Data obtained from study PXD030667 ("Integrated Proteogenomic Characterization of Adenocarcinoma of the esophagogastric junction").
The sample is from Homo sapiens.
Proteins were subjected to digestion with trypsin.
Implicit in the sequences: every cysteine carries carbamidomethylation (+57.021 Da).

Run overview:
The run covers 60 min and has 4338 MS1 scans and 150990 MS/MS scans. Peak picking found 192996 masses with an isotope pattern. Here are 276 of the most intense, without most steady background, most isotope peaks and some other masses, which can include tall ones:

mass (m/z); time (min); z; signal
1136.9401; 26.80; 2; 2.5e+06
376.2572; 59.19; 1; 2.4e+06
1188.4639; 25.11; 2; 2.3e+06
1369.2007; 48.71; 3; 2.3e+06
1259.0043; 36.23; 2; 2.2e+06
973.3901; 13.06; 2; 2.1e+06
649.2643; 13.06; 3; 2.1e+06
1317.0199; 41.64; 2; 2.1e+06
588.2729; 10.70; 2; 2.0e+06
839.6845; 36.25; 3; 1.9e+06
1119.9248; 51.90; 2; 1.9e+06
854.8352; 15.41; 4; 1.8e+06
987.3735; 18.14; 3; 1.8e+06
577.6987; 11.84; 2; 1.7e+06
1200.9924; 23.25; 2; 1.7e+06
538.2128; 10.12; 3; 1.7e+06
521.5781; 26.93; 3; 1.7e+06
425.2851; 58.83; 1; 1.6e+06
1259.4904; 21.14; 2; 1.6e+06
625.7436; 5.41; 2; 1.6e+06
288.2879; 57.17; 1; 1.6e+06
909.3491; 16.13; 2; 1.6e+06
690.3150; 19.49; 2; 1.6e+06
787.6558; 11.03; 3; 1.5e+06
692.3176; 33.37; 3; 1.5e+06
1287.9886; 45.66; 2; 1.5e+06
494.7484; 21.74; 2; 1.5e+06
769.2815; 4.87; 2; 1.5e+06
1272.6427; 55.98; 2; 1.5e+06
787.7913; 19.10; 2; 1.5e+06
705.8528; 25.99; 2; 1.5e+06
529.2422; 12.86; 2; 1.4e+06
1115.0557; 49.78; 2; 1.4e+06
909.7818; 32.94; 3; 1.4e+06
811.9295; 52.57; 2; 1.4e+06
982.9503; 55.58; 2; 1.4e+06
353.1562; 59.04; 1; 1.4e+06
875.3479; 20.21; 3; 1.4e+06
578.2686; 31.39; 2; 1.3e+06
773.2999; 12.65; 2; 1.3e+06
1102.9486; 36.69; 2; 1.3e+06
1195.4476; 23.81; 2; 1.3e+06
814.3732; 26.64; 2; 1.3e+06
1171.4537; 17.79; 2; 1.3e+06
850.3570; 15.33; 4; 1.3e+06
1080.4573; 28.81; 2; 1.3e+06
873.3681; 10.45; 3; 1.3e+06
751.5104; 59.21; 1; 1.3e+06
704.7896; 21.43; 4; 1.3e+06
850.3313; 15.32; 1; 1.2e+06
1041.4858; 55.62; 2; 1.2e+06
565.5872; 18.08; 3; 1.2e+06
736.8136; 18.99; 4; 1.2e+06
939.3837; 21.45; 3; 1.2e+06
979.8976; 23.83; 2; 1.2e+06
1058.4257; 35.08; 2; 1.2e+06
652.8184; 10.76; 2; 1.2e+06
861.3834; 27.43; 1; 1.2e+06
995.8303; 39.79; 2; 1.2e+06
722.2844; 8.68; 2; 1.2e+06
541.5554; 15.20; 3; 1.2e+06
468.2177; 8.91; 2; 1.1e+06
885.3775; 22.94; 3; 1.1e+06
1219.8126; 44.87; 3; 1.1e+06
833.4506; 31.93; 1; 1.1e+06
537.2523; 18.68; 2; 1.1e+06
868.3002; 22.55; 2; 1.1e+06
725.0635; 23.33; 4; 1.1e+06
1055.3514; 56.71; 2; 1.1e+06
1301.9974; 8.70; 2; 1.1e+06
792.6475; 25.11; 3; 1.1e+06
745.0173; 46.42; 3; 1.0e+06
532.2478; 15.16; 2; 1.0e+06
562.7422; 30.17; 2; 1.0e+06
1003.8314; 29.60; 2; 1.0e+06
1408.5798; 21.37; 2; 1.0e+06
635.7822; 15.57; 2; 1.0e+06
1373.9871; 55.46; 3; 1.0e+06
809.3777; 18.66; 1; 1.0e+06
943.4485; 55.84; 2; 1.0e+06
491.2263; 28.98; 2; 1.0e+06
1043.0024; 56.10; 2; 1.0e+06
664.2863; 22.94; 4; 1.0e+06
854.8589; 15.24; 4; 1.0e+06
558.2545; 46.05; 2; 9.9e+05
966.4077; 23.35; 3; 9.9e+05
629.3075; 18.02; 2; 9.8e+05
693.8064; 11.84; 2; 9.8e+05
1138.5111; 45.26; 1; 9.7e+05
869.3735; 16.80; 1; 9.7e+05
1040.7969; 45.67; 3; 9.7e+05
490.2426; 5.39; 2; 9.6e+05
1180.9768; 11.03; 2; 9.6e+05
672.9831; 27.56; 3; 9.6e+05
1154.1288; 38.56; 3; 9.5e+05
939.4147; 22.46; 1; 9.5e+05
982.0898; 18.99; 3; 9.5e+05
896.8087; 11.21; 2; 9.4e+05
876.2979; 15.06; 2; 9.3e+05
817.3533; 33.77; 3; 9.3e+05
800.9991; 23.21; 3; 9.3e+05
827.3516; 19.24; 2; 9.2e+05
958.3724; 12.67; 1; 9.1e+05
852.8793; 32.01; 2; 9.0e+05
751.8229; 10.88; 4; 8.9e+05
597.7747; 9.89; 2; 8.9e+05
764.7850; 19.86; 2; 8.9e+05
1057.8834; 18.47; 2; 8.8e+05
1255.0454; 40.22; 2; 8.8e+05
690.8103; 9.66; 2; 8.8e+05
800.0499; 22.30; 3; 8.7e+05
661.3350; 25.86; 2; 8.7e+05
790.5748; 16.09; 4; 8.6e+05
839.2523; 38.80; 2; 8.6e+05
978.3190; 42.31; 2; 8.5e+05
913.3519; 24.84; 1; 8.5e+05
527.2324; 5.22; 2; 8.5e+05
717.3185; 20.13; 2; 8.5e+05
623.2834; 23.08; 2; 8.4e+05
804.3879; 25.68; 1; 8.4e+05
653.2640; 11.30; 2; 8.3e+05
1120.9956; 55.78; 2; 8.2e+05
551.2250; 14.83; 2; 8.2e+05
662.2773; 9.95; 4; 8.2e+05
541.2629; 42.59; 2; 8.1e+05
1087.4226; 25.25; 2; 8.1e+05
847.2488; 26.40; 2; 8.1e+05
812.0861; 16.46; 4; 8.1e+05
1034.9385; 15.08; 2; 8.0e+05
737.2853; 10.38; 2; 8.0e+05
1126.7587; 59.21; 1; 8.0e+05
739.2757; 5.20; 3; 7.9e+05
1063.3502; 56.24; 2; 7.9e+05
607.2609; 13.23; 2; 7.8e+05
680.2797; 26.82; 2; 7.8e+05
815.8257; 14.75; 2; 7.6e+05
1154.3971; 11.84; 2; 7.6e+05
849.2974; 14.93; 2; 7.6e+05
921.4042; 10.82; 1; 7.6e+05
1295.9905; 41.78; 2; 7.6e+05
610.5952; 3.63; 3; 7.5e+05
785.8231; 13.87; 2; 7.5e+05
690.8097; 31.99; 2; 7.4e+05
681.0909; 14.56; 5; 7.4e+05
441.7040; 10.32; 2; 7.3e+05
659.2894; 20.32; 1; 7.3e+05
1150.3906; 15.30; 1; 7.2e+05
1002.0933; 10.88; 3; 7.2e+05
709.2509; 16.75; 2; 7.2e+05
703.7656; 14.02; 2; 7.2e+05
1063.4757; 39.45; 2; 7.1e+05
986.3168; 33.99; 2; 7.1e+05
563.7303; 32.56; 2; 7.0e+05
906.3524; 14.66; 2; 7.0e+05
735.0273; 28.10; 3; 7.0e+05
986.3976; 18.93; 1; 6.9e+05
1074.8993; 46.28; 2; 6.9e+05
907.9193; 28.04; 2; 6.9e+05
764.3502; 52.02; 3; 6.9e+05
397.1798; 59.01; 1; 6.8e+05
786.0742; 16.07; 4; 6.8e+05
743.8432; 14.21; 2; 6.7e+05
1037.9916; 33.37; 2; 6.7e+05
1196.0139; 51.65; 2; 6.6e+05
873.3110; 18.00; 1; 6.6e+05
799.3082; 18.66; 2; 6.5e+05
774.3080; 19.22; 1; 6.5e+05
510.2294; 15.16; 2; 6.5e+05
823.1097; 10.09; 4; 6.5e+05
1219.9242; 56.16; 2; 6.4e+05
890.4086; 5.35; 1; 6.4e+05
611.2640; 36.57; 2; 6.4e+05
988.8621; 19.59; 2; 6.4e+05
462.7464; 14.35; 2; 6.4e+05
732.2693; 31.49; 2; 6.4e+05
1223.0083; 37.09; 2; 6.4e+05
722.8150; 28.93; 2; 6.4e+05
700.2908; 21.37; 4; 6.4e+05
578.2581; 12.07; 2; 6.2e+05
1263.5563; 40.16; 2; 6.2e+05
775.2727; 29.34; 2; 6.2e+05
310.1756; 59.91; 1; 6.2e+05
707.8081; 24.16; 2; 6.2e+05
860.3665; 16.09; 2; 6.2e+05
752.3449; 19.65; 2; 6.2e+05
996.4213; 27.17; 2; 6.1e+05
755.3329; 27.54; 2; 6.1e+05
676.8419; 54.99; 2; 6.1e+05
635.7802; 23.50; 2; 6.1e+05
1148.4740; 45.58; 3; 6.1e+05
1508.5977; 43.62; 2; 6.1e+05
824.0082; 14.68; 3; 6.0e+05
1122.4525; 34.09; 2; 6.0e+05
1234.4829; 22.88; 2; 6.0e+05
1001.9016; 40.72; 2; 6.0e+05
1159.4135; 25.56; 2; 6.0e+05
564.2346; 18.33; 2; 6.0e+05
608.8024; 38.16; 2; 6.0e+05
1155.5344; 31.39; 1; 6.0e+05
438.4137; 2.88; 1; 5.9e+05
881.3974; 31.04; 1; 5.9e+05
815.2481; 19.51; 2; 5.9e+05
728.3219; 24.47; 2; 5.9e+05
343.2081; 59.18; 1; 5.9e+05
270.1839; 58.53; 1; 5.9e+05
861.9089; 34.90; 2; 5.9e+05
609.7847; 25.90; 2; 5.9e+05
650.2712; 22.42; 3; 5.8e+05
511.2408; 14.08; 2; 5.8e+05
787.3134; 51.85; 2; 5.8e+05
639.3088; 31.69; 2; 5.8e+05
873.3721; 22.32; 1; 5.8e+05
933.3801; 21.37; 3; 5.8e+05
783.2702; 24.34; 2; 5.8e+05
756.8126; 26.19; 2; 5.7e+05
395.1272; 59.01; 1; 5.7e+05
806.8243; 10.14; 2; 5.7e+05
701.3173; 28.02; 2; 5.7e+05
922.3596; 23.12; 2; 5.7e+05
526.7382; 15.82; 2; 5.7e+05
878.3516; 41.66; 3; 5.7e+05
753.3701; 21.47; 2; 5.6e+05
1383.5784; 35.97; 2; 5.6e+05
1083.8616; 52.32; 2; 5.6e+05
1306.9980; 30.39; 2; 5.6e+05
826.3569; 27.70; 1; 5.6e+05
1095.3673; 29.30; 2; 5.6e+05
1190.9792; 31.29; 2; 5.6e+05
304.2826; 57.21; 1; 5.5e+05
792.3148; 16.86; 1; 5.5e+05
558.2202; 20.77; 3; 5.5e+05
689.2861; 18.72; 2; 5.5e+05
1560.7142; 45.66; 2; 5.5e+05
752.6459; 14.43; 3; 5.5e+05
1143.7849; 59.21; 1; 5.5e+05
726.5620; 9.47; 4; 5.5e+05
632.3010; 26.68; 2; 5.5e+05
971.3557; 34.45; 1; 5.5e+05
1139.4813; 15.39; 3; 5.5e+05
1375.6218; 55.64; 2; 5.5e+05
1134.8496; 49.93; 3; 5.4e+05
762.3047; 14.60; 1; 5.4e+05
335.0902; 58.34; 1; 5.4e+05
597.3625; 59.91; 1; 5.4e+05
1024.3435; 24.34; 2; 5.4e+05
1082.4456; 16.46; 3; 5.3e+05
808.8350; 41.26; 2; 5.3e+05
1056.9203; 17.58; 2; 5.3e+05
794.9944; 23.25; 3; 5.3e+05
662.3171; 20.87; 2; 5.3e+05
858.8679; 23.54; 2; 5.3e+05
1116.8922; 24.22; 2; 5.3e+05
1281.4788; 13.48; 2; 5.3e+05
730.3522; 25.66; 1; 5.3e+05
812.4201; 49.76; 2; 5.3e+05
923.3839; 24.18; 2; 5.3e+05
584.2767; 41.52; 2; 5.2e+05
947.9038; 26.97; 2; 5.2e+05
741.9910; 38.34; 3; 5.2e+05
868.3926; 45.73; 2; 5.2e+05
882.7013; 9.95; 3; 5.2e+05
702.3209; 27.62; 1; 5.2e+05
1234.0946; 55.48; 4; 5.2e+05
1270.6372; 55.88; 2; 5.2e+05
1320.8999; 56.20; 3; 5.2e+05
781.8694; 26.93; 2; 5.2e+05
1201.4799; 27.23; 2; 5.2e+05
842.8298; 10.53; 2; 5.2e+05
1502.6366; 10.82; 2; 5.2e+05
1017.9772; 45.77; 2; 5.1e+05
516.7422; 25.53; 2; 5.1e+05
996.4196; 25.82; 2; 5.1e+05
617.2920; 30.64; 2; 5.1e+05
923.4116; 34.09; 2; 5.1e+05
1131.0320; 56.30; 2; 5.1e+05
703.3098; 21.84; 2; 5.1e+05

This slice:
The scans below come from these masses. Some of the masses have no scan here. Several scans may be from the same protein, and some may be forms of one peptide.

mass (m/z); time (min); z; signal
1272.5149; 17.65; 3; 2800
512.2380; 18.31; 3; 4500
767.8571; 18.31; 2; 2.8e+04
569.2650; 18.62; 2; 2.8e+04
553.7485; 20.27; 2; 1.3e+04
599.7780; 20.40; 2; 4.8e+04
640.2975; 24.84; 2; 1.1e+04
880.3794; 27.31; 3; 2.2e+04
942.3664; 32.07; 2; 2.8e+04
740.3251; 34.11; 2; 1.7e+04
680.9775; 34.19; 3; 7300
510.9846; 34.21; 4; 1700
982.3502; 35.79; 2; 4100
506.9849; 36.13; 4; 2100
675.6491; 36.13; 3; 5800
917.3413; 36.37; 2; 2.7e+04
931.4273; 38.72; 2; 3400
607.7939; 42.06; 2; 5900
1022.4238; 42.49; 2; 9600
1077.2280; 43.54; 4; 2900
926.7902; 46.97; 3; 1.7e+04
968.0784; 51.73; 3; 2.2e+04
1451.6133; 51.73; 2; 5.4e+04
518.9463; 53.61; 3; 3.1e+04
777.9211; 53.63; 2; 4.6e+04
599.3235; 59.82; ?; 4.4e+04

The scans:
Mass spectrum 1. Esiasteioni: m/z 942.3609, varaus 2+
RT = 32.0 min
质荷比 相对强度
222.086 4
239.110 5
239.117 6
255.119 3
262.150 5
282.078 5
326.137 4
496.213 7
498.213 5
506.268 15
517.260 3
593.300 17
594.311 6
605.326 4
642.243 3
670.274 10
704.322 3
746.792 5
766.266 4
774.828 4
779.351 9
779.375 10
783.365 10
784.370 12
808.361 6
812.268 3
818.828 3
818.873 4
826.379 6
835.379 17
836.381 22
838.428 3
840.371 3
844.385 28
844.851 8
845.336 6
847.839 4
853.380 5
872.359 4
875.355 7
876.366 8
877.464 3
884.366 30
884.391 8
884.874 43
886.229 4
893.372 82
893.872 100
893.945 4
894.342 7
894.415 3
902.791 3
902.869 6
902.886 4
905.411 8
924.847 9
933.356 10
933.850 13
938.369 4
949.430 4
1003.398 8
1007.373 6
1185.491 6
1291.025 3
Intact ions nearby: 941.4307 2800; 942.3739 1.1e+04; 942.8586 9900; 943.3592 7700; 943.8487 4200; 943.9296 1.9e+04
Best hit: THSTSSS[+79.9663]LGS[+79.9663]GESPFSR (confidence 60%); alternatively THS[+79.9663]TSSSLGS[+79.9663]GESPFSR (confidence 20%); alternatively THSTS[+79.9663]SSLGS[+79.9663]GESPFSR (confidence 5%)
The fragments leave the site open.
Source protein: Protein NDRG3 (NDRG3, Q9UGV2)
What each peak is (first sequence): y2 = 262.15, y4 = 506.27, y5 = 593.30, y7 = 779.38, y9 = 1003.40, y11++ = 642.24, b2 = 239.12, b9 = 938.37, y6-H2O = 704.32, y9-H3PO4 = 905.41, y11-H3PO4 = 1185.49, b5-H2O = 496.21, b7-H3PO4 = 670.27, b8-H3PO4 = 783.37, b9-H3PO4 = 840.37, b10-H3PO4 = 1007.37, prec-H3PO4++ = 893.37, prec-H2O++ = 933.36, prec-NH3++ = 933.85, prec-H3PO4++ iso1 = 893.87

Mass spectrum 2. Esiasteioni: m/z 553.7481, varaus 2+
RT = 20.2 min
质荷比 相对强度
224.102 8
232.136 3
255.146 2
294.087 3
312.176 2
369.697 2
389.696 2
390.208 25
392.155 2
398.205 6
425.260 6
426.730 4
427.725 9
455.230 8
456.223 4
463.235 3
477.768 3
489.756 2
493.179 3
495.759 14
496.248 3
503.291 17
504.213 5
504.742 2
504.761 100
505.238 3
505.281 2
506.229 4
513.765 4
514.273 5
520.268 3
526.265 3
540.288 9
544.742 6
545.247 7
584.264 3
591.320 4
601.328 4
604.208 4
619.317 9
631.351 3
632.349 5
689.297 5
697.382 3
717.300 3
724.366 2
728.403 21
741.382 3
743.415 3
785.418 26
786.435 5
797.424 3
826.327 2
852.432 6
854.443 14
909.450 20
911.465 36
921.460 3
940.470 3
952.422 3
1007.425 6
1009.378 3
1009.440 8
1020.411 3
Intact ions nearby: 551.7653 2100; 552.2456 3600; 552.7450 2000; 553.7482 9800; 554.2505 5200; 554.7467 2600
Best hit: PGS[+79.9663]GPQLGTGR (confidence 99%)
Source protein: PDZ domain-containing protein GIPC1 (GIPC1, O14908)
What each peak is: y4 = 390.21, y5 = 503.29, y6 = 631.35, y7 = 728.40, y8 = 785.42, y9 = 952.42, y10 = 1009.44, b6 = 604.21, b7 = 717.30, y9-H3PO4 = 854.44, y9-H3PO4++ = 427.73, y10-H3PO4 = 911.47, b3-H3PO4 = 224.10, b6-H3PO4 = 506.23, b7-H3PO4 = 619.32, a3 = 294.09, a7 = 689.30, prec-H3PO4++ = 504.76, prec-H2O++ = 544.74, prec-H2O++ iso1 = 545.25

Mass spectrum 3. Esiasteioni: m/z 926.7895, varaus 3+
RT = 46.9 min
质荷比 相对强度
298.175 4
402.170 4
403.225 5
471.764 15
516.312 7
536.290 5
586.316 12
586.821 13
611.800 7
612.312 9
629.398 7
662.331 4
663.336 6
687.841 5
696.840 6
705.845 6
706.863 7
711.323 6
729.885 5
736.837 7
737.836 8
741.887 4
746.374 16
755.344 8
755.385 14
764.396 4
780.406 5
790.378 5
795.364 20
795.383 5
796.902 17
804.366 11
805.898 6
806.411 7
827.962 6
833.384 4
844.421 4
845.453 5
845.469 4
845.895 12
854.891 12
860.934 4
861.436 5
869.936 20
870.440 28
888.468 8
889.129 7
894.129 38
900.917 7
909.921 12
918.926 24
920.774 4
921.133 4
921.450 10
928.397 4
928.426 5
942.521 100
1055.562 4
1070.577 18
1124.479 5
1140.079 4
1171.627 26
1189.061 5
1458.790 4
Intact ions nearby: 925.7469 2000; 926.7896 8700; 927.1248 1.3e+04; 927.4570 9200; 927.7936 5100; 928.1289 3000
Best hit: T[+79.9663]PPTANHPVEPVTSVTQPSELLQQK (confidence 85%); alternatively TPPT[+79.9663]ANHPVEPVTSVTQPSELLQQK (confidence 5%)
The fragments leave the site open.
Source protein: Protein transport protein Sec24B (SEC24B, O95487)
What each peak is (first sequence): y3 = 403.23, y4 = 516.31, y5 = 629.40, y7 = 845.47, y8 = 942.52, y8++ = 471.76, y9 = 1070.58, y10 = 1171.63, y10++ = 586.32, y13++ = 729.89, b10 = 1124.48, b13++ = 711.32, b15++ = 804.37, b16++ = 854.89, b17++ = 918.93, b13-H3PO4++ = 662.33, b14-H3PO4++ = 705.85, b15-H3PO4++ = 755.39, b15-H2O++ = 795.36, b16-H2O++ = 845.90, b17-H3PO4++ = 869.94, b17-H2O++ = 909.92, prec-H3PO4+++ = 894.13, int. PVT = 298.18, y10++ iso1 = 586.82, b17-H3PO4++ iso1 = 870.44

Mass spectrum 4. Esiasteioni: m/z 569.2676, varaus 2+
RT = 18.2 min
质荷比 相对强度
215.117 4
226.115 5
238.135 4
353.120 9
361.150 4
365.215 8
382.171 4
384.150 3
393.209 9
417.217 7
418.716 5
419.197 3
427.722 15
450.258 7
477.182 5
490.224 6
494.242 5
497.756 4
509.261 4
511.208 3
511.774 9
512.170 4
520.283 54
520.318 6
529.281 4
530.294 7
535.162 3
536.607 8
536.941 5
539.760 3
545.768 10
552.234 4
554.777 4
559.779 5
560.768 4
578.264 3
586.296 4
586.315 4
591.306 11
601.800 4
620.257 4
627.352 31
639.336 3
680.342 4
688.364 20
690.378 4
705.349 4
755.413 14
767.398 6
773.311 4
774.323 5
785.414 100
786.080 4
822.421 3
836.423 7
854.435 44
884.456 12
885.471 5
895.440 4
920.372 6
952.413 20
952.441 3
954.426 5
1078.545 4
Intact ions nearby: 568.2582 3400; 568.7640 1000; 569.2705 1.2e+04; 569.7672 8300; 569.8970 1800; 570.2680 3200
Best hit: GKS[+79.9663]PPPEFAK (confidence 99%)
Source protein: Importin subunit alpha-5 (KPNA1, P52294)
What each peak is: y3 = 365.22, y5 = 591.31, y6 = 688.36, y7 = 785.41, y7++ = 393.21, y8 = 952.41, b3 = 353.12, b7 = 773.31, b8 = 920.37, y7-H2O = 767.40, y8-H3PO4 = 854.44, y8-H3PO4++ = 427.72, b8-H3PO4 = 822.42, prec-H3PO4++ = 520.28

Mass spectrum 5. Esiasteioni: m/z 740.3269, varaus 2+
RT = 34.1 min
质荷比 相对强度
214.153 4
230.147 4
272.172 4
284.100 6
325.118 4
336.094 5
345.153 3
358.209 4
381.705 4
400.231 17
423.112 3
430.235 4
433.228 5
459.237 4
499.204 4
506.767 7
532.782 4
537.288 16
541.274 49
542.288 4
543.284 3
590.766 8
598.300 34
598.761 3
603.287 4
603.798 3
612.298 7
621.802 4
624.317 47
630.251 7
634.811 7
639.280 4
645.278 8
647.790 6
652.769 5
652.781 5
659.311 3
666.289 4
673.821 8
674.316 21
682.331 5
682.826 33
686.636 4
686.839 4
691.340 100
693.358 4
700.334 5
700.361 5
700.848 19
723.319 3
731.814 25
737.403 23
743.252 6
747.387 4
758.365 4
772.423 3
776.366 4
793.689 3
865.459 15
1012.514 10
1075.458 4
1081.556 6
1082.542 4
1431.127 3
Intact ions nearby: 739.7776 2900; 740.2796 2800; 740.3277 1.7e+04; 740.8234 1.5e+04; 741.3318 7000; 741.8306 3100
Best hit: WNS[+79.9663]FQLSHQPR (confidence 99%)
Source protein: StAR-related lipid transfer protein 13 (STARD13, Q9Y3M8)
What each peak is: y2 = 272.17, y3 = 400.23, y4 = 537.29, y5 = 624.32, y6 = 737.40, y7 = 865.46, y7++ = 433.23, y8 = 1012.51, y8++ = 506.77, b5 = 743.25, y9-H3PO4 = 1081.56, y9-H3PO4++ = 541.27, y10-H3PO4++ = 598.30, b2-NH3 = 284.10, b5-H3PO4 = 645.28, b6-H3PO4 = 758.37, prec-H3PO4++ = 691.34, prec-NH3++ = 731.81

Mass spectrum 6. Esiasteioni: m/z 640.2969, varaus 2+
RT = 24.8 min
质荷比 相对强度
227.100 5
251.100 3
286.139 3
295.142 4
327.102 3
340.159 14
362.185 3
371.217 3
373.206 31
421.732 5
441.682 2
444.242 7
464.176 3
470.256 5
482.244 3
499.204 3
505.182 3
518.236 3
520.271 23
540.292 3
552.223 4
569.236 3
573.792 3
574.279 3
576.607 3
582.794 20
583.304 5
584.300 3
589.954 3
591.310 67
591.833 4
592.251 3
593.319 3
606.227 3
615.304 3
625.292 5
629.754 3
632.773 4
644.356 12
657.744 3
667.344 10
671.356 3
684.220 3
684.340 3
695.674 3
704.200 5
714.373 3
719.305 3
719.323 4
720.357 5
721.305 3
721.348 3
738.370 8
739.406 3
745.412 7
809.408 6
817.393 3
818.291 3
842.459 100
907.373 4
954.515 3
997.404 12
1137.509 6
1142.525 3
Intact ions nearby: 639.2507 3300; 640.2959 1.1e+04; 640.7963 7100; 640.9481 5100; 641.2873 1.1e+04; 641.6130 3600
Best hit: AAS[+79.9663]QPTSLAPEK (confidence 99%)
Source protein: Membrane-bound acylglycerophosphatidylinositol O-acyltransferase MBOAT7 (MBOAT7, Q96N66)
What each peak is: y3 = 373.21, y4 = 444.24, y6 = 644.36, y7 = 745.41, y8 = 842.46, y8++ = 421.73, y10 = 1137.51, y5-NH3 = 540.29, y10-H3PO4++ = 520.27, b4-H3PO4 = 340.16, b7-H3PO4 = 625.29, b8-H3PO4 = 738.37, b9-H3PO4 = 809.41, prec-H3PO4++ = 591.31, int. PE = 227.10, int. PTS = 286.14, int. PTSLA = 470.26

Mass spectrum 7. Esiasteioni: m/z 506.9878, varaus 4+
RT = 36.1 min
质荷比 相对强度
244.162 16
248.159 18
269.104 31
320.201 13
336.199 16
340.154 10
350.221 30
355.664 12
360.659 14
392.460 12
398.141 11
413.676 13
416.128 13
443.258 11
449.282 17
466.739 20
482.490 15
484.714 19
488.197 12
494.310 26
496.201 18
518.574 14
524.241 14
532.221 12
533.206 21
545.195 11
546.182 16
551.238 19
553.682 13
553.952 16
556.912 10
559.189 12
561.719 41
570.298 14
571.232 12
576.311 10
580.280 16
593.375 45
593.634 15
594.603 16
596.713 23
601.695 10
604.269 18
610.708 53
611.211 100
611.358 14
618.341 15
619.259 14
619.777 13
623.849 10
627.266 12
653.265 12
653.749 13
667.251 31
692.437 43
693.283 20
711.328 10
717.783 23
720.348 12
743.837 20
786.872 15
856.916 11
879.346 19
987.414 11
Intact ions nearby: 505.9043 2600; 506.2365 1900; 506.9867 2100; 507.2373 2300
Best hit: MHEFHS[+79.9663]QENLVVHIPK (confidence 99%)
Source protein: StAR-related lipid transfer protein 13 (STARD13, Q9Y3M8)
What each peak is: y2 = 244.16, y4 = 494.31, y5 = 593.38, y6 = 692.44, b2 = 269.10, b3 = 398.14, b8++ = 553.68, b9++ = 610.71, b10++ = 667.25, b13+++ = 556.91, b14+++ = 594.60, b6-H2O++ = 416.13, b7-H3PO4 = 879.35, b9-H3PO4++ = 561.72, b9-H2O++ = 601.70, prec-H3PO4++++ = 482.49, int. VVH = 336.20, int. LVVH = 449.28

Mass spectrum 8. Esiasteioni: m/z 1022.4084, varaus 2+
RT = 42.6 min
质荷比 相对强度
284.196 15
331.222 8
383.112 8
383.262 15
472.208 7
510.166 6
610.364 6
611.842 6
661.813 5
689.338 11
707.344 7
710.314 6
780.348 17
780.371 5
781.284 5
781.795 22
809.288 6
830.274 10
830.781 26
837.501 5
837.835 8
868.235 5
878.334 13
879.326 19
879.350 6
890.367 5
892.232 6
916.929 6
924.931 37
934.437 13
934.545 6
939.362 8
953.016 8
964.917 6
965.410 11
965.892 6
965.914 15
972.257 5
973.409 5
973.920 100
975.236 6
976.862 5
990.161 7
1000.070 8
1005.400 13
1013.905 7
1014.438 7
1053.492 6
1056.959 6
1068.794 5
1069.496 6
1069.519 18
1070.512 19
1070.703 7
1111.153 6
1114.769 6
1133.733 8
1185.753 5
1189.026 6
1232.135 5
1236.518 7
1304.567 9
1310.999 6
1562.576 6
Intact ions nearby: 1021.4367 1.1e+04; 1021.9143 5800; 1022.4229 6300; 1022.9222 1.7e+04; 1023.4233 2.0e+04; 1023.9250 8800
Best hit: unknown

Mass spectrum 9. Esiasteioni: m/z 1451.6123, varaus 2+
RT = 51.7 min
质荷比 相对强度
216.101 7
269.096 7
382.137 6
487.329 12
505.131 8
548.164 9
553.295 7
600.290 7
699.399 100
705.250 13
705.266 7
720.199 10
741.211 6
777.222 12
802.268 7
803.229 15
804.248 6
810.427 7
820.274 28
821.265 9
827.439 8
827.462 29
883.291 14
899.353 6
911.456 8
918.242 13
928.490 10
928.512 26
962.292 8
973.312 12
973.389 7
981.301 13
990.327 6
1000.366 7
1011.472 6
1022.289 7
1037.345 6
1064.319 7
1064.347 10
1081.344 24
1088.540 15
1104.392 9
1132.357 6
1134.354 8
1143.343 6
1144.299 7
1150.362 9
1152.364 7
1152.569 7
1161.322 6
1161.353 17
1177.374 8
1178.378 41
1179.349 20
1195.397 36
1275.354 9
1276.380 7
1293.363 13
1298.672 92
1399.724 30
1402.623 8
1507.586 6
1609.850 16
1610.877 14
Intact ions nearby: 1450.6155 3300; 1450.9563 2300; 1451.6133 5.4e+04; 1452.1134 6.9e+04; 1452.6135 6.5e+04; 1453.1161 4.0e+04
Best hit: AS[+79.9663]GDYDNDCTNPITPLCTQPDQVIK (confidence 85%)
Source protein: WD repeat-containing protein 48 (WDR48, Q8TAF3)
What each peak is: y4 = 487.33, y6 = 699.40, y7 = 827.46, y8 = 928.51, y9 = 1088.54, y11 = 1298.67, y12 = 1399.72, y14 = 1609.85, b7 = 803.23, b8 = 918.24, b10 = 1179.35, b11 = 1293.36, y7-NH3 = 810.43, b7-H3PO4 = 705.25, b8-H3PO4 = 820.27, b10-H3PO4 = 1081.34, b10-H2O = 1161.32, b11-H3PO4 = 1195.40, b11-H2O = 1275.35, prec-H3PO4++ = 1402.62, int. DNDC = 505.13, int. PDQVI = 553.30

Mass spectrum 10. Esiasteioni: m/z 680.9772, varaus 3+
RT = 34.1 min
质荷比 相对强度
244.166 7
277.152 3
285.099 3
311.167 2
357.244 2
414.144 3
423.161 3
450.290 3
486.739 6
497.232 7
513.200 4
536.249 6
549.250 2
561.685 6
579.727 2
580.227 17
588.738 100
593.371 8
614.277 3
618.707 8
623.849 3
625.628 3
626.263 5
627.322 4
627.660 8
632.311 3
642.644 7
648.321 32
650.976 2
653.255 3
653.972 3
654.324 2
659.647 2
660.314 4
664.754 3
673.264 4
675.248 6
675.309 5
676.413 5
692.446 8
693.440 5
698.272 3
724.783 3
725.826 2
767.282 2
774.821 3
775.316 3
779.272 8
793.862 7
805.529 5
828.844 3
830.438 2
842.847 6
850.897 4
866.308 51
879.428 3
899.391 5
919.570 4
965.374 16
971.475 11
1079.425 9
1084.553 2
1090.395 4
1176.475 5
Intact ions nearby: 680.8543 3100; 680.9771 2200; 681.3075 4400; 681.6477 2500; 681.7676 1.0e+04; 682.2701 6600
Compared with scan 7, this peptide measures about 15.99 Da heavier. Shared peaks include scan 7's y2, y5 and y6. Shifted by that mass, divided by the ion's charge: scan 7's b2 to 285.10, b8++ to 561.69, b9++ to 618.71, b10++ to 675.25.
Best hit: M[+15.9949]HEFHS[+79.9663]QENLVVHIPK (confidence 99%)
Source protein: StAR-related lipid transfer protein 13 (STARD13, Q9Y3M8)
What each peak is: y2 = 244.17, y3 = 357.24, y5 = 593.37, y6 = 692.45, y7 = 805.53, y8 = 919.57, b2 = 285.10, b3 = 414.14, b5 = 698.27, b8++ = 561.69, b9++ = 618.71, b10++ = 675.25, b11++ = 724.78, b13++ = 842.85, b14++ = 899.39, b6-H3PO4 = 767.28, b10-H3PO4++ = 626.26, b13-H3PO4++ = 793.86, prec-H3PO4+++ = 648.32, prec-CH4SO+++ = 659.65, prec-NH3+++ = 675.31

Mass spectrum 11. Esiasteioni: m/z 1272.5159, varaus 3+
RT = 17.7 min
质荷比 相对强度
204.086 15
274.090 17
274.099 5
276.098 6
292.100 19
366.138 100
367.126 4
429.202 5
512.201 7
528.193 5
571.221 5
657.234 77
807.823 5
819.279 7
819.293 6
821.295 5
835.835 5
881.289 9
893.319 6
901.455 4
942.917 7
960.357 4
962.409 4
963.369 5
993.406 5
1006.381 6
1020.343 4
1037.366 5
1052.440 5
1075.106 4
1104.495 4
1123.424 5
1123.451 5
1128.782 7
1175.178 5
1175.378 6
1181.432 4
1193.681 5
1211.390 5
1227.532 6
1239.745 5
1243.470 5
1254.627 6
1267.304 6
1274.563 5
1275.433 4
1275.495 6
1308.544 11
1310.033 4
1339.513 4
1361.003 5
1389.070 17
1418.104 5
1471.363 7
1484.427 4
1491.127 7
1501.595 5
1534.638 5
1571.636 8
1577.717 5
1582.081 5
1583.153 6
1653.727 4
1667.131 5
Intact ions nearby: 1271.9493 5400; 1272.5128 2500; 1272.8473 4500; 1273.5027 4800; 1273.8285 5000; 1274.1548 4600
Best hit: unidentified

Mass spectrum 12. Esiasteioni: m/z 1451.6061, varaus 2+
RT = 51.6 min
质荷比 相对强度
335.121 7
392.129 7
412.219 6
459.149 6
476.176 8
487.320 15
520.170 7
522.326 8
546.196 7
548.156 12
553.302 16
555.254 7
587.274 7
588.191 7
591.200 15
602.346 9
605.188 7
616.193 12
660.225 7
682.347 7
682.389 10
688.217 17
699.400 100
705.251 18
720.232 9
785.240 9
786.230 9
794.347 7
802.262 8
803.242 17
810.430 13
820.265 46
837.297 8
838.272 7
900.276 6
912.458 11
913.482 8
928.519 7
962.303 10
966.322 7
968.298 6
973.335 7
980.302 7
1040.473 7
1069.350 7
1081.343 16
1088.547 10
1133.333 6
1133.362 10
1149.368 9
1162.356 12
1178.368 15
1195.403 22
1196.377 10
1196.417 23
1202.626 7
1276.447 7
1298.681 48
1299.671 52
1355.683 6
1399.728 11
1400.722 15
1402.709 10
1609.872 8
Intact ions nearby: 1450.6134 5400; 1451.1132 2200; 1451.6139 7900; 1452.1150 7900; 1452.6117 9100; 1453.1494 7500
Same precursor as scan 9 and at about the same time. The peaks in common include scan 9's y4, y6, y8, y9, y11, y12 and y14.
Best hit: AS[+79.9663]GDYDNDCTNPITPLCTQPDQVIK (confidence 90%); alternatively ASGDYDNDCT[+79.9663]NPITPLCTQPDQVIK (confidence 5%)
The fragments leave the site open.
Source protein: WD repeat-containing protein 48 (WDR48, Q8TAF3)
What each peak is (first sequence): y4 = 487.32, y5 = 602.35, y6 = 699.40, y8 = 928.52, y9 = 1088.55, y11 = 1298.68, y12 = 1399.73, y14 = 1609.87, y6-NH3 = 682.39, y7-NH3 = 810.43, b5-H3PO4 = 476.18, b6-H3PO4 = 591.20, b7-H3PO4 = 705.25, b8-H3PO4 = 820.27, b9-H3PO4 = 980.30, b10-H3PO4 = 1081.34, b11-H3PO4 = 1195.40, int. PITPL = 522.33, int. PDQVI = 553.30, y12 iso1 = 1400.72

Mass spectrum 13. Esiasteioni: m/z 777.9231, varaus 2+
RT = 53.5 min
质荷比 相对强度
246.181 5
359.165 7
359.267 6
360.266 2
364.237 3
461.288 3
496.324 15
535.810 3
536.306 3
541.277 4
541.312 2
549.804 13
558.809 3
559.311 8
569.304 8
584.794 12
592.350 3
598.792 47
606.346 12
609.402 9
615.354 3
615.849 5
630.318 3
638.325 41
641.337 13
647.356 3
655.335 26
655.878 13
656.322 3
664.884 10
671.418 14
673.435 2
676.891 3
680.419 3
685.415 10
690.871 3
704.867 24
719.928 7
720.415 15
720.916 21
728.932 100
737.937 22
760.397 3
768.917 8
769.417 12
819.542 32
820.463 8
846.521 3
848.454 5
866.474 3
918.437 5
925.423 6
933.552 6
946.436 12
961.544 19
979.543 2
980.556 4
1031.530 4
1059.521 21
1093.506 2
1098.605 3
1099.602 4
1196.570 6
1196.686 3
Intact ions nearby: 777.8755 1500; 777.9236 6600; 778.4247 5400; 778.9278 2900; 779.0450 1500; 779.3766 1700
Best hit: DSRPLS[+79.9663]PILHIVK (confidence 99%)
Source protein: Protein transport protein Sec24B (SEC24B, O95487)
What each peak is: y2 = 246.18, y3 = 359.27, y4 = 496.32, y5 = 609.40, y7 = 819.54, y10 = 1196.69, y11++ = 676.89, y12++ = 720.42, b3 = 359.17, b5 = 569.30, b8 = 946.44, b9 = 1059.52, b10 = 1196.57, b10++ = 598.79, b11++ = 655.34, b12++ = 704.87, y9-H2O++ = 541.31, y12-H3PO4++ = 671.42, b6-H3PO4 = 638.33, b8-H3PO4 = 848.45, b9-H3PO4 = 961.54, b10-H3PO4 = 1098.61, b10-H3PO4++ = 549.80, b11-H3PO4++ = 606.35, b12-H3PO4++ = 655.88, a8 = 918.44, a9 = 1031.53, prec-H3PO4++ = 728.93, prec-H2O++ = 768.92, prec-NH3++ = 769.42, int. PILH = 461.29, int. PILHIV = 673.44, y12++ iso1 = 720.92, b10-H3PO4 iso1 = 1099.60

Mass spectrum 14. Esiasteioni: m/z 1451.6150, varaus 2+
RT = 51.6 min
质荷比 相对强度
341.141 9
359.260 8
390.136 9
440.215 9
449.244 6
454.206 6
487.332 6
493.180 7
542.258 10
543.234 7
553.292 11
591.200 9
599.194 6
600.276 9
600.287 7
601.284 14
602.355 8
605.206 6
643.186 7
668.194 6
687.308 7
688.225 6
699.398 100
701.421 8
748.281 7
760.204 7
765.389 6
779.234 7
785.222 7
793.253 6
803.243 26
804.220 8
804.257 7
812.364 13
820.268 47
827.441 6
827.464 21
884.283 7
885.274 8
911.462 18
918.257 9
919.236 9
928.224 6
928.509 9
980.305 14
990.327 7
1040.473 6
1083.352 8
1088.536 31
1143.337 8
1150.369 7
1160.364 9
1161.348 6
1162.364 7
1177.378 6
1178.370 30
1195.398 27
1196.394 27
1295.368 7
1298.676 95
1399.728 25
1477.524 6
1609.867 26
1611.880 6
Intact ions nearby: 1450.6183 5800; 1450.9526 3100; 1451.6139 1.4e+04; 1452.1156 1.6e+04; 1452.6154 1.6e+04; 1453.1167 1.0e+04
Same precursor as scan 9 and at about the same time. The peaks in common include scan 9's y4, y6, y7, y8, y9, y11, y12 and y14.
Best hit: AS[+79.9663]GDYDNDCTNPITPLCTQPDQVIK (confidence 98%)
Source protein: WD repeat-containing protein 48 (WDR48, Q8TAF3)
What each peak is: y3 = 359.26, y4 = 487.33, y5 = 602.36, y6 = 699.40, y7 = 827.46, y8 = 928.51, y9 = 1088.54, y11 = 1298.68, y12 = 1399.73, y14 = 1609.87, b8 = 918.26, b6-H3PO4 = 591.20, b7-H2O = 785.22, b8-H3PO4 = 820.27, b9-H3PO4 = 980.31, b11-H3PO4 = 1195.40, int. PDQV = 440.22, b11-H3PO4 iso1 = 1196.39

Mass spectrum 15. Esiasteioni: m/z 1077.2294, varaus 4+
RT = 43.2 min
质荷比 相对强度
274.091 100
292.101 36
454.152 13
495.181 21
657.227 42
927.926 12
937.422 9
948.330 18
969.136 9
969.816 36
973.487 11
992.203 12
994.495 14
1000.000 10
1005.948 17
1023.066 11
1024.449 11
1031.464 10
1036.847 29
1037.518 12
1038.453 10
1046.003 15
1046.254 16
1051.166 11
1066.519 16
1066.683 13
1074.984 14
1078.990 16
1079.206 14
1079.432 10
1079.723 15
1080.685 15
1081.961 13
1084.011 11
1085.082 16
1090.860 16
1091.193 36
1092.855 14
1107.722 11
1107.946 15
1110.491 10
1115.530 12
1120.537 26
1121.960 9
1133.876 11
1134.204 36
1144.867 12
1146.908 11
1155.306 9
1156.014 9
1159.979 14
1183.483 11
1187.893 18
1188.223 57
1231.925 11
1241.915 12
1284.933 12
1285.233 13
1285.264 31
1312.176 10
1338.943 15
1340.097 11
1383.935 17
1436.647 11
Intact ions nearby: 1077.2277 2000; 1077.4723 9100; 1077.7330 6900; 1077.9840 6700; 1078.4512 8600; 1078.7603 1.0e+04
Best hit: no confident match

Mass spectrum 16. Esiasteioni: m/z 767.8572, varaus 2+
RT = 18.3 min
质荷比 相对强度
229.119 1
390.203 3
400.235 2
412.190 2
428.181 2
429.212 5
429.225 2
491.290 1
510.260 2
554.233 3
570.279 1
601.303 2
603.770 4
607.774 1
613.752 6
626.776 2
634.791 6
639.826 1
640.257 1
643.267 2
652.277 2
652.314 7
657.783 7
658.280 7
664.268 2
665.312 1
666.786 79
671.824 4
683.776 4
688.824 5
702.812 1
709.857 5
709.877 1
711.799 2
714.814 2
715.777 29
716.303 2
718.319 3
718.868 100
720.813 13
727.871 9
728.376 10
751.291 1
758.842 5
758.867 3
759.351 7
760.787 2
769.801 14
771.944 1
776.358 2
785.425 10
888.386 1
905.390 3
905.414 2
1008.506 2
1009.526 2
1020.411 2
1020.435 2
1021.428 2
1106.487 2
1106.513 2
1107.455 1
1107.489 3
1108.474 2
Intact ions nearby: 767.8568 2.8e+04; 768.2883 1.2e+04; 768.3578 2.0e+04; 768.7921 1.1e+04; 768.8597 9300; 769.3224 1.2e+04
Best hit: SAGGRPGS[+79.9663]GPQLGTGR (confidence 90%)
Source protein: PDZ domain-containing protein GIPC1 (GIPC1, O14908)
What each peak is: y4 = 390.20, y8 = 785.43, y11 = 1106.49, y14++ = 688.82, b5 = 429.23, y11-H3PO4 = 1008.51, y14-H3PO4++ = 639.83, b5-NH3 = 412.19, b8-H3PO4 = 652.31, prec-H3PO4++ = 718.87, prec-H2O++ = 758.84, prec-NH3++ = 759.35

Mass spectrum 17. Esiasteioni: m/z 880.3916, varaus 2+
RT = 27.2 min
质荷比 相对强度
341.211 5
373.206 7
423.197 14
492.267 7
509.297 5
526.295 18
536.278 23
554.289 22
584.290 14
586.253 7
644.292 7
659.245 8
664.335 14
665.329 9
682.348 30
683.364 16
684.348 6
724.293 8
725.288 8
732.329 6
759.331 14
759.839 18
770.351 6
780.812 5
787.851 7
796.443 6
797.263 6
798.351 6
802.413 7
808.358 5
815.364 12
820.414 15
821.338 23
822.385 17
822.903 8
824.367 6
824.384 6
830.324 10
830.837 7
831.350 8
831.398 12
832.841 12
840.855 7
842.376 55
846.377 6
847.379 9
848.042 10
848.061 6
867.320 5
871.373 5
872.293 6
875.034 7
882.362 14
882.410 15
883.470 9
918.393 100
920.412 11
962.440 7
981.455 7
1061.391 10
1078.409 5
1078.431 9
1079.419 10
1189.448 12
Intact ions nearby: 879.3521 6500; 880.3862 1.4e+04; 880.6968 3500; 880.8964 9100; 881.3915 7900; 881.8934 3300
Best hit: AGGGPTLQCPPPSS[+79.9663]PEK (confidence 80%); alternatively AGGGPTLQCPPPS[+79.9663]SPEK (confidence 15%)
The fragments leave the site open.
Source protein: Membrane-bound acylglycerophosphatidylinositol O-acyltransferase MBOAT7 (MBOAT7, Q96N66)
What each peak is (first sequence): y3 = 373.21, y6 = 724.29, y7 = 821.34, y8 = 918.39, y9 = 1078.43, y13++ = 759.33, y14++ = 787.85, b7 = 554.29, b8 = 682.35, b9 = 842.38, y8-H3PO4 = 820.41, y9-NH3 = 1061.39, y10-NH3 = 1189.45, b6-H2O = 423.20, b7-H2O = 536.28, b8-H2O = 664.34, b8-NH3 = 665.33, b9-H2O = 824.37, a7 = 526.30, prec-H3PO4++ = 831.40, prec-H2O++ = 871.37, y13++ iso1 = 759.84

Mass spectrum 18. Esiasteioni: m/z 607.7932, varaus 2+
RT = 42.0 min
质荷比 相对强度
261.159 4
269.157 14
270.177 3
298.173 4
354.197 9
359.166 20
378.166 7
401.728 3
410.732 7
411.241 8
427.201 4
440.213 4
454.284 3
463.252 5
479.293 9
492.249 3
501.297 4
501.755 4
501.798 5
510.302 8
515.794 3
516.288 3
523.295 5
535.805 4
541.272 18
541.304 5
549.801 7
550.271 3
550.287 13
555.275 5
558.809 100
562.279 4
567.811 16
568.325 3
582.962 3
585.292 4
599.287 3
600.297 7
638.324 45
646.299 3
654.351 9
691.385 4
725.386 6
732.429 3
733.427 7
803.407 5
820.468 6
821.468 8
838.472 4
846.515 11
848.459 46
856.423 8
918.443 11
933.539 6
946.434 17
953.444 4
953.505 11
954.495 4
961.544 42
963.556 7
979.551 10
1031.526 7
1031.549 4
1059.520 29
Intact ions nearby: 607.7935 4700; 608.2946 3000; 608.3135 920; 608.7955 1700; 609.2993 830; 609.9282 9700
Compared with scan 13, the neutral mass is about 340.26 Da lighter. Shared peaks include scan 13's b3, b8 and b9. Shifted by that mass, divided by the ion's charge: that scan's y7 to 479.29 (y4 here), y10 to 856.42 (y7 here), y12++ to 550.29 (y9++ here).
Best hit: DSRPLS[+79.9663]PILH (confidence 99%)
Source protein: Protein transport protein Sec24B (SEC24B, O95487)
What each peak is: y2 = 269.16, y4 = 479.29, y5 = 646.30, y7 = 856.42, y9++ = 550.29, b3 = 359.17, b8 = 946.43, b9 = 1059.52, y9-H3PO4++ = 501.30, y9-H2O++ = 541.27, b6-H3PO4 = 638.32, b8-H3PO4 = 848.46, b9-H3PO4 = 961.54, a8 = 918.44, a9 = 1031.53, prec-H3PO4++ = 558.81, prec-NH3++ = 599.29

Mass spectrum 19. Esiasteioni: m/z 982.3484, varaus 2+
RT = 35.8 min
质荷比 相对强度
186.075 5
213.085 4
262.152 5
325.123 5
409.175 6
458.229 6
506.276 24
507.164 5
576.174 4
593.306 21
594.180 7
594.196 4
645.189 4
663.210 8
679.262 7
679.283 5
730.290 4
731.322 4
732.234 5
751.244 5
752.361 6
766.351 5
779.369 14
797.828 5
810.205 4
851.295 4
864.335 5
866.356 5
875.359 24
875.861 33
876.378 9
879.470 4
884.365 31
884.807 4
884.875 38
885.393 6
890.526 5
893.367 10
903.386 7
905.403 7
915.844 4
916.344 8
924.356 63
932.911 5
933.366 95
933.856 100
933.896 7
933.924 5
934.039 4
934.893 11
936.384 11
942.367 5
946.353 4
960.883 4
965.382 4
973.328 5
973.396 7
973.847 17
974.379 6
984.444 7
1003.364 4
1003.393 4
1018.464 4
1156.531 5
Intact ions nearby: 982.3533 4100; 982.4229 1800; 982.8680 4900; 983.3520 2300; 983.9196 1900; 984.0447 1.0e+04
Best hit: T[+79.9663]HSTSS[+79.9663]SLGS[+79.9663]GESPFSR (confidence 45%); alternatively T[+79.9663]HSTSSS[+79.9663]LGS[+79.9663]GESPFSR (confidence 25%); alternatively T[+79.9663]HSTS[+79.9663]SSLGS[+79.9663]GESPFSR (confidence 10%)
The fragments leave the site open.
Source protein: Protein NDRG3 (NDRG3, Q9UGV2), if the peptide is right
What each peak is (first sequence): y2 = 262.15, y4 = 506.28, y5 = 593.31, y7 = 779.37, y8 = 946.35, y9 = 1003.39, b4 = 507.16, b5 = 594.20, y9-H3PO4 = 905.40, b5-H2O = 576.17, b6-H3PO4 = 663.21, prec-H3PO4++ = 933.37, prec-H2O++ = 973.33, prec-NH3++ = 973.85

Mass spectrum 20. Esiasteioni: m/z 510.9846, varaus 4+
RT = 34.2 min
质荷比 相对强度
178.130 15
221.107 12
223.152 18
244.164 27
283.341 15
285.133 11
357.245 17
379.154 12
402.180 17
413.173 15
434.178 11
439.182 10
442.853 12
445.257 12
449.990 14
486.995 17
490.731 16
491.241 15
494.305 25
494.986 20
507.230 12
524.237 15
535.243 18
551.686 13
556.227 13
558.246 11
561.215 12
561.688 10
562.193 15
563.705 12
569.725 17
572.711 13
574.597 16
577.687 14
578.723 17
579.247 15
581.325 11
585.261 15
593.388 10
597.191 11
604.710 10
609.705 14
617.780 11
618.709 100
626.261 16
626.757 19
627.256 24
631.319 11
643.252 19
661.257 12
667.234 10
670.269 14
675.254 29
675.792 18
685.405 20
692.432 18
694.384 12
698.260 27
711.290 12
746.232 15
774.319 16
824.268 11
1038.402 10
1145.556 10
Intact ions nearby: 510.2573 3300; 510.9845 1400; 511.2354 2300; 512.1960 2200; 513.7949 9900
Same neutral mass as scan 10, at another charge and at about the same time. The peaks in common include scan 10's b5, b8++, b9++, b10++, y2, y3 and y6.
Best hit: M[+15.9949]HEFHS[+79.9663]QENLVVHIPK (confidence 99%)
Source protein: StAR-related lipid transfer protein 13 (STARD13, Q9Y3M8)
What each peak is: y2 = 244.16, y3 = 357.25, y4 = 494.31, y5 = 593.39, y6 = 692.43, b4 = 561.22, b5 = 698.26, b8++ = 561.69, b9++ = 618.71, b10++ = 675.25, b12++ = 774.32, b9-H3PO4++ = 569.73, b9-H2O++ = 609.71, b10-H3PO4++ = 626.26, b11-H3PO4++ = 675.79, prec-CH4SO++++ = 494.99, b8++ iso1 = 562.19, b10-H3PO4++ iso1 = 626.76, b10-H3PO4++ iso2 = 627.26

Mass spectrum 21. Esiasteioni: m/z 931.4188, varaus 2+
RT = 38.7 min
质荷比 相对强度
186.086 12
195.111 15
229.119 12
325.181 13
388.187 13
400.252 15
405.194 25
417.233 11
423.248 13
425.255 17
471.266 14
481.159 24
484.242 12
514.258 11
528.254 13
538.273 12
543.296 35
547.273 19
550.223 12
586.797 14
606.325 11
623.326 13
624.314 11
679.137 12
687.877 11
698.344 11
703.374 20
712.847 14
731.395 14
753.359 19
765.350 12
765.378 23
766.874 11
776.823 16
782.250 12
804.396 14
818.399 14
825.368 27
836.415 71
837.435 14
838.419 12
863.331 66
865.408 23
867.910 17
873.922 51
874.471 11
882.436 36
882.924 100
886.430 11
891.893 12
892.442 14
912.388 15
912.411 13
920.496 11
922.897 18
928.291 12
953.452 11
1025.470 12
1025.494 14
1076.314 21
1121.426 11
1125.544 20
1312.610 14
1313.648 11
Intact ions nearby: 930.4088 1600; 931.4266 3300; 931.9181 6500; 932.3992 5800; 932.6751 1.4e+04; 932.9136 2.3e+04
Best hit: S[+79.9663]SPVVSTVLSGSSGSSSTR (confidence 50%); alternatively SS[+79.9663]PVVSTVLSGSSGSSSTR (confidence 10%)
The fragments leave the site open.
Source protein: Protein transport protein Sec24B (SEC24B, O95487), if the peptide is right
What each peak is (first sequence): y9 = 825.37, y10 = 912.41, y11 = 1025.49, y14 = 1312.61, b5 = 550.22, prec-H3PO4++ = 882.44

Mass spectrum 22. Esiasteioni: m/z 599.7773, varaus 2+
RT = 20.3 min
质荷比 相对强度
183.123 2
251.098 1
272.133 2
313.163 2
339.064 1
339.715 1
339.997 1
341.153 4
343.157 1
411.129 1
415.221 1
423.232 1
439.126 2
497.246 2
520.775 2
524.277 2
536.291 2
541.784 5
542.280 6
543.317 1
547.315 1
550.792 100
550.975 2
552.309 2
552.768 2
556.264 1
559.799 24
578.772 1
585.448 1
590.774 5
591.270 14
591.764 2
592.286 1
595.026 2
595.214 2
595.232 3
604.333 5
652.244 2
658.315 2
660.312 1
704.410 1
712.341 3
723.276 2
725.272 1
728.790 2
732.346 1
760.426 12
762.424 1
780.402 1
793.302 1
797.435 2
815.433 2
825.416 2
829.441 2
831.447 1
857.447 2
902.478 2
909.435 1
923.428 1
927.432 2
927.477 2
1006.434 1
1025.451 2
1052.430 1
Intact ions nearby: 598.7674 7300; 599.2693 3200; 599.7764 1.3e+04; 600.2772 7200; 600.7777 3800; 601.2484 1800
Best hit: RDS[+79.9663]GVGASLTR (confidence 99%)
Source protein: StAR-related lipid transfer protein 13 (STARD13, Q9Y3M8) (or a close relative)
What each peak is: y5 = 547.32, y6 = 604.33, y8 = 760.43, y9 = 927.43, b2 = 272.13, b3 = 439.13, b5 = 595.23, b6 = 652.24, b7 = 723.28, y9-H3PO4 = 829.44, y9-H2O = 909.44, y9-H3PO4++ = 415.22, b3-H3PO4 = 341.15, b5-H3PO4 = 497.25, b8-H3PO4 = 712.34, b8-NH3 = 793.30, b9-H3PO4 = 825.42, b10-H2O = 1006.43, a3 = 411.13, prec-H3PO4++ = 550.79, prec-H2O++ = 590.77, prec-NH3++ = 591.27

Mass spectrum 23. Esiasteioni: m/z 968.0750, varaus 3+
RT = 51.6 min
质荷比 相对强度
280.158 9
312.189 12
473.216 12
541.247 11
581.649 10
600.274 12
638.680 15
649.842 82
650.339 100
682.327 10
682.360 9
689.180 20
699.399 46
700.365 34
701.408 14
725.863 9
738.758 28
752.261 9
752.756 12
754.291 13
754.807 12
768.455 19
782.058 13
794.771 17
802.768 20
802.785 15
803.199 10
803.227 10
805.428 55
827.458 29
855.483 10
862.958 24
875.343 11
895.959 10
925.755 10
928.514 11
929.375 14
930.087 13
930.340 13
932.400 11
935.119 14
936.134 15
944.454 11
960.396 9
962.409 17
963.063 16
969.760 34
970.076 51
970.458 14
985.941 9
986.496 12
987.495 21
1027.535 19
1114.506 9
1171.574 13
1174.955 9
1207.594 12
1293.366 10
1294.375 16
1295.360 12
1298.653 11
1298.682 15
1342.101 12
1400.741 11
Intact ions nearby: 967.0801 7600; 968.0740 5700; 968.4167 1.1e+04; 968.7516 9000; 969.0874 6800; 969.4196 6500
Same neutral mass as scan 12, in a different charge state and at about the same time. A modification may sit on another residue here, which would move the fragments between the two sites. Recurring here: that scan's y6, y8 and y11.
Best hit: ASGDY[+79.9663]DNDCTNPITPLCTQPDQVIK (confidence 85%); alternatively AS[+79.9663]GDYDNDCTNPITPLCTQPDQVIK (confidence 5%)
The fragments leave the site open.
Source protein: WD repeat-containing protein 48 (WDR48, Q8TAF3)
What each peak is (first sequence): y6 = 699.40, y7 = 827.46, y8 = 928.51, y11 = 1298.68, y11++ = 649.84, y12++ = 700.37, y14++ = 805.43, b6 = 689.18, b7 = 803.23, b11 = 1293.37, prec-NH3+++ = 962.41, int. PIT = 312.19, int. PITPLC = 682.36, y11++ iso1 = 650.34, b11 iso1 = 1294.38

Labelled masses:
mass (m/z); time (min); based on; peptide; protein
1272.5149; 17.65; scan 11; no label; -
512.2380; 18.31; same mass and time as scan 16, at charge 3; SAGGRPGS[+79.9663]GPQLGTGR; GIPC1
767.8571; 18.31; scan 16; SAGGRPGS[+79.9663]GPQLGTGR; GIPC1
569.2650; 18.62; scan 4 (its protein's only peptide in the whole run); GKS[+79.9663]PPPEFAK; KPNA1 (rests on one peptide)
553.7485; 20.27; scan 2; PGS[+79.9663]GPQLGTGR; GIPC1
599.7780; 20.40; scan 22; RDS[+79.9663]GVGASLTR; STARD13 (or a close relative)
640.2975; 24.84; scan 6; AAS[+79.9663]QPTSLAPEK; MBOAT7
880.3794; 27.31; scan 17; AGGGPTLQCPPPSS[+79.9663]PEK (site uncertain); MBOAT7
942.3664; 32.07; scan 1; THSTSSS[+79.9663]LGS[+79.9663]GESPFSR (site uncertain); NDRG3
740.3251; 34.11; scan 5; WNS[+79.9663]FQLSHQPR; STARD13
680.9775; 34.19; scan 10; M[+15.9949]HEFHS[+79.9663]QENLVVHIPK; STARD13
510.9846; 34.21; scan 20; M[+15.9949]HEFHS[+79.9663]QENLVVHIPK; STARD13
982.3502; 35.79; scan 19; T[+79.9663]HSTSS[+79.9663]SLGS[+79.9663]GESPFSR (only a guess); NDRG3, if the peptide is right
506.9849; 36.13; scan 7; MHEFHS[+79.9663]QENLVVHIPK; STARD13
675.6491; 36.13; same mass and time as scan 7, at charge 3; MHEFHS[+79.9663]QENLVVHIPK; STARD13
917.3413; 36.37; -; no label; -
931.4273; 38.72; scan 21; S[+79.9663]SPVVSTVLSGSSGSSSTR (only a guess); SEC24B, if the peptide is right
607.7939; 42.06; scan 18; DSRPLS[+79.9663]PILH; SEC24B
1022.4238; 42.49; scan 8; no label; -
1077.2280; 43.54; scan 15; no label; -
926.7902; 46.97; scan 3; T[+79.9663]PPTANHPVEPVTSVTQPSELLQQK (site uncertain); SEC24B
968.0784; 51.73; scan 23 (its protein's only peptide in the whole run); ASGDY[+79.9663]DNDCTNPITPLCTQPDQVIK (site uncertain); WDR48 (rests on one peptide)
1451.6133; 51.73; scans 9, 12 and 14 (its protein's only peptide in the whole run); AS[+79.9663]GDYDNDCTNPITPLCTQPDQVIK; WDR48 (rests on one peptide)
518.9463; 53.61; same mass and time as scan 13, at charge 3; DSRPLS[+79.9663]PILHIVK; SEC24B
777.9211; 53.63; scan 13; DSRPLS[+79.9663]PILHIVK; SEC24B
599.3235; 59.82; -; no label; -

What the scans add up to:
- Scans 2 and 16: 2 peptides of PDZ domain-containing protein GIPC1 (GIPC1, O14908). These scans cover residues 225-240 of its 333 residues.
- Scans 3, 13 and 18: 3 peptides of Protein transport protein Sec24B (SEC24B, O95487). These scans cover residues 329-353 and 1219-1231 of its 1268 residues. Scan 21 may belong here too.
- Scans 5, 7, 10, 20 and 22: 3 peptides of StAR-related lipid transfer protein 13 (STARD13, Q9Y3M8). These scans cover residues 384-399, 570-580 and 587-597 of its 1113 residues. 1 of the peptides could also come from a close relative.
- Scans 6 and 17: 2 peptides of Membrane-bound acylglycerophosphatidylinositol O-acyltransferase MBOAT7 (MBOAT7, Q96N66). These scans cover residues 272-288 and 457-468 of its 472 residues.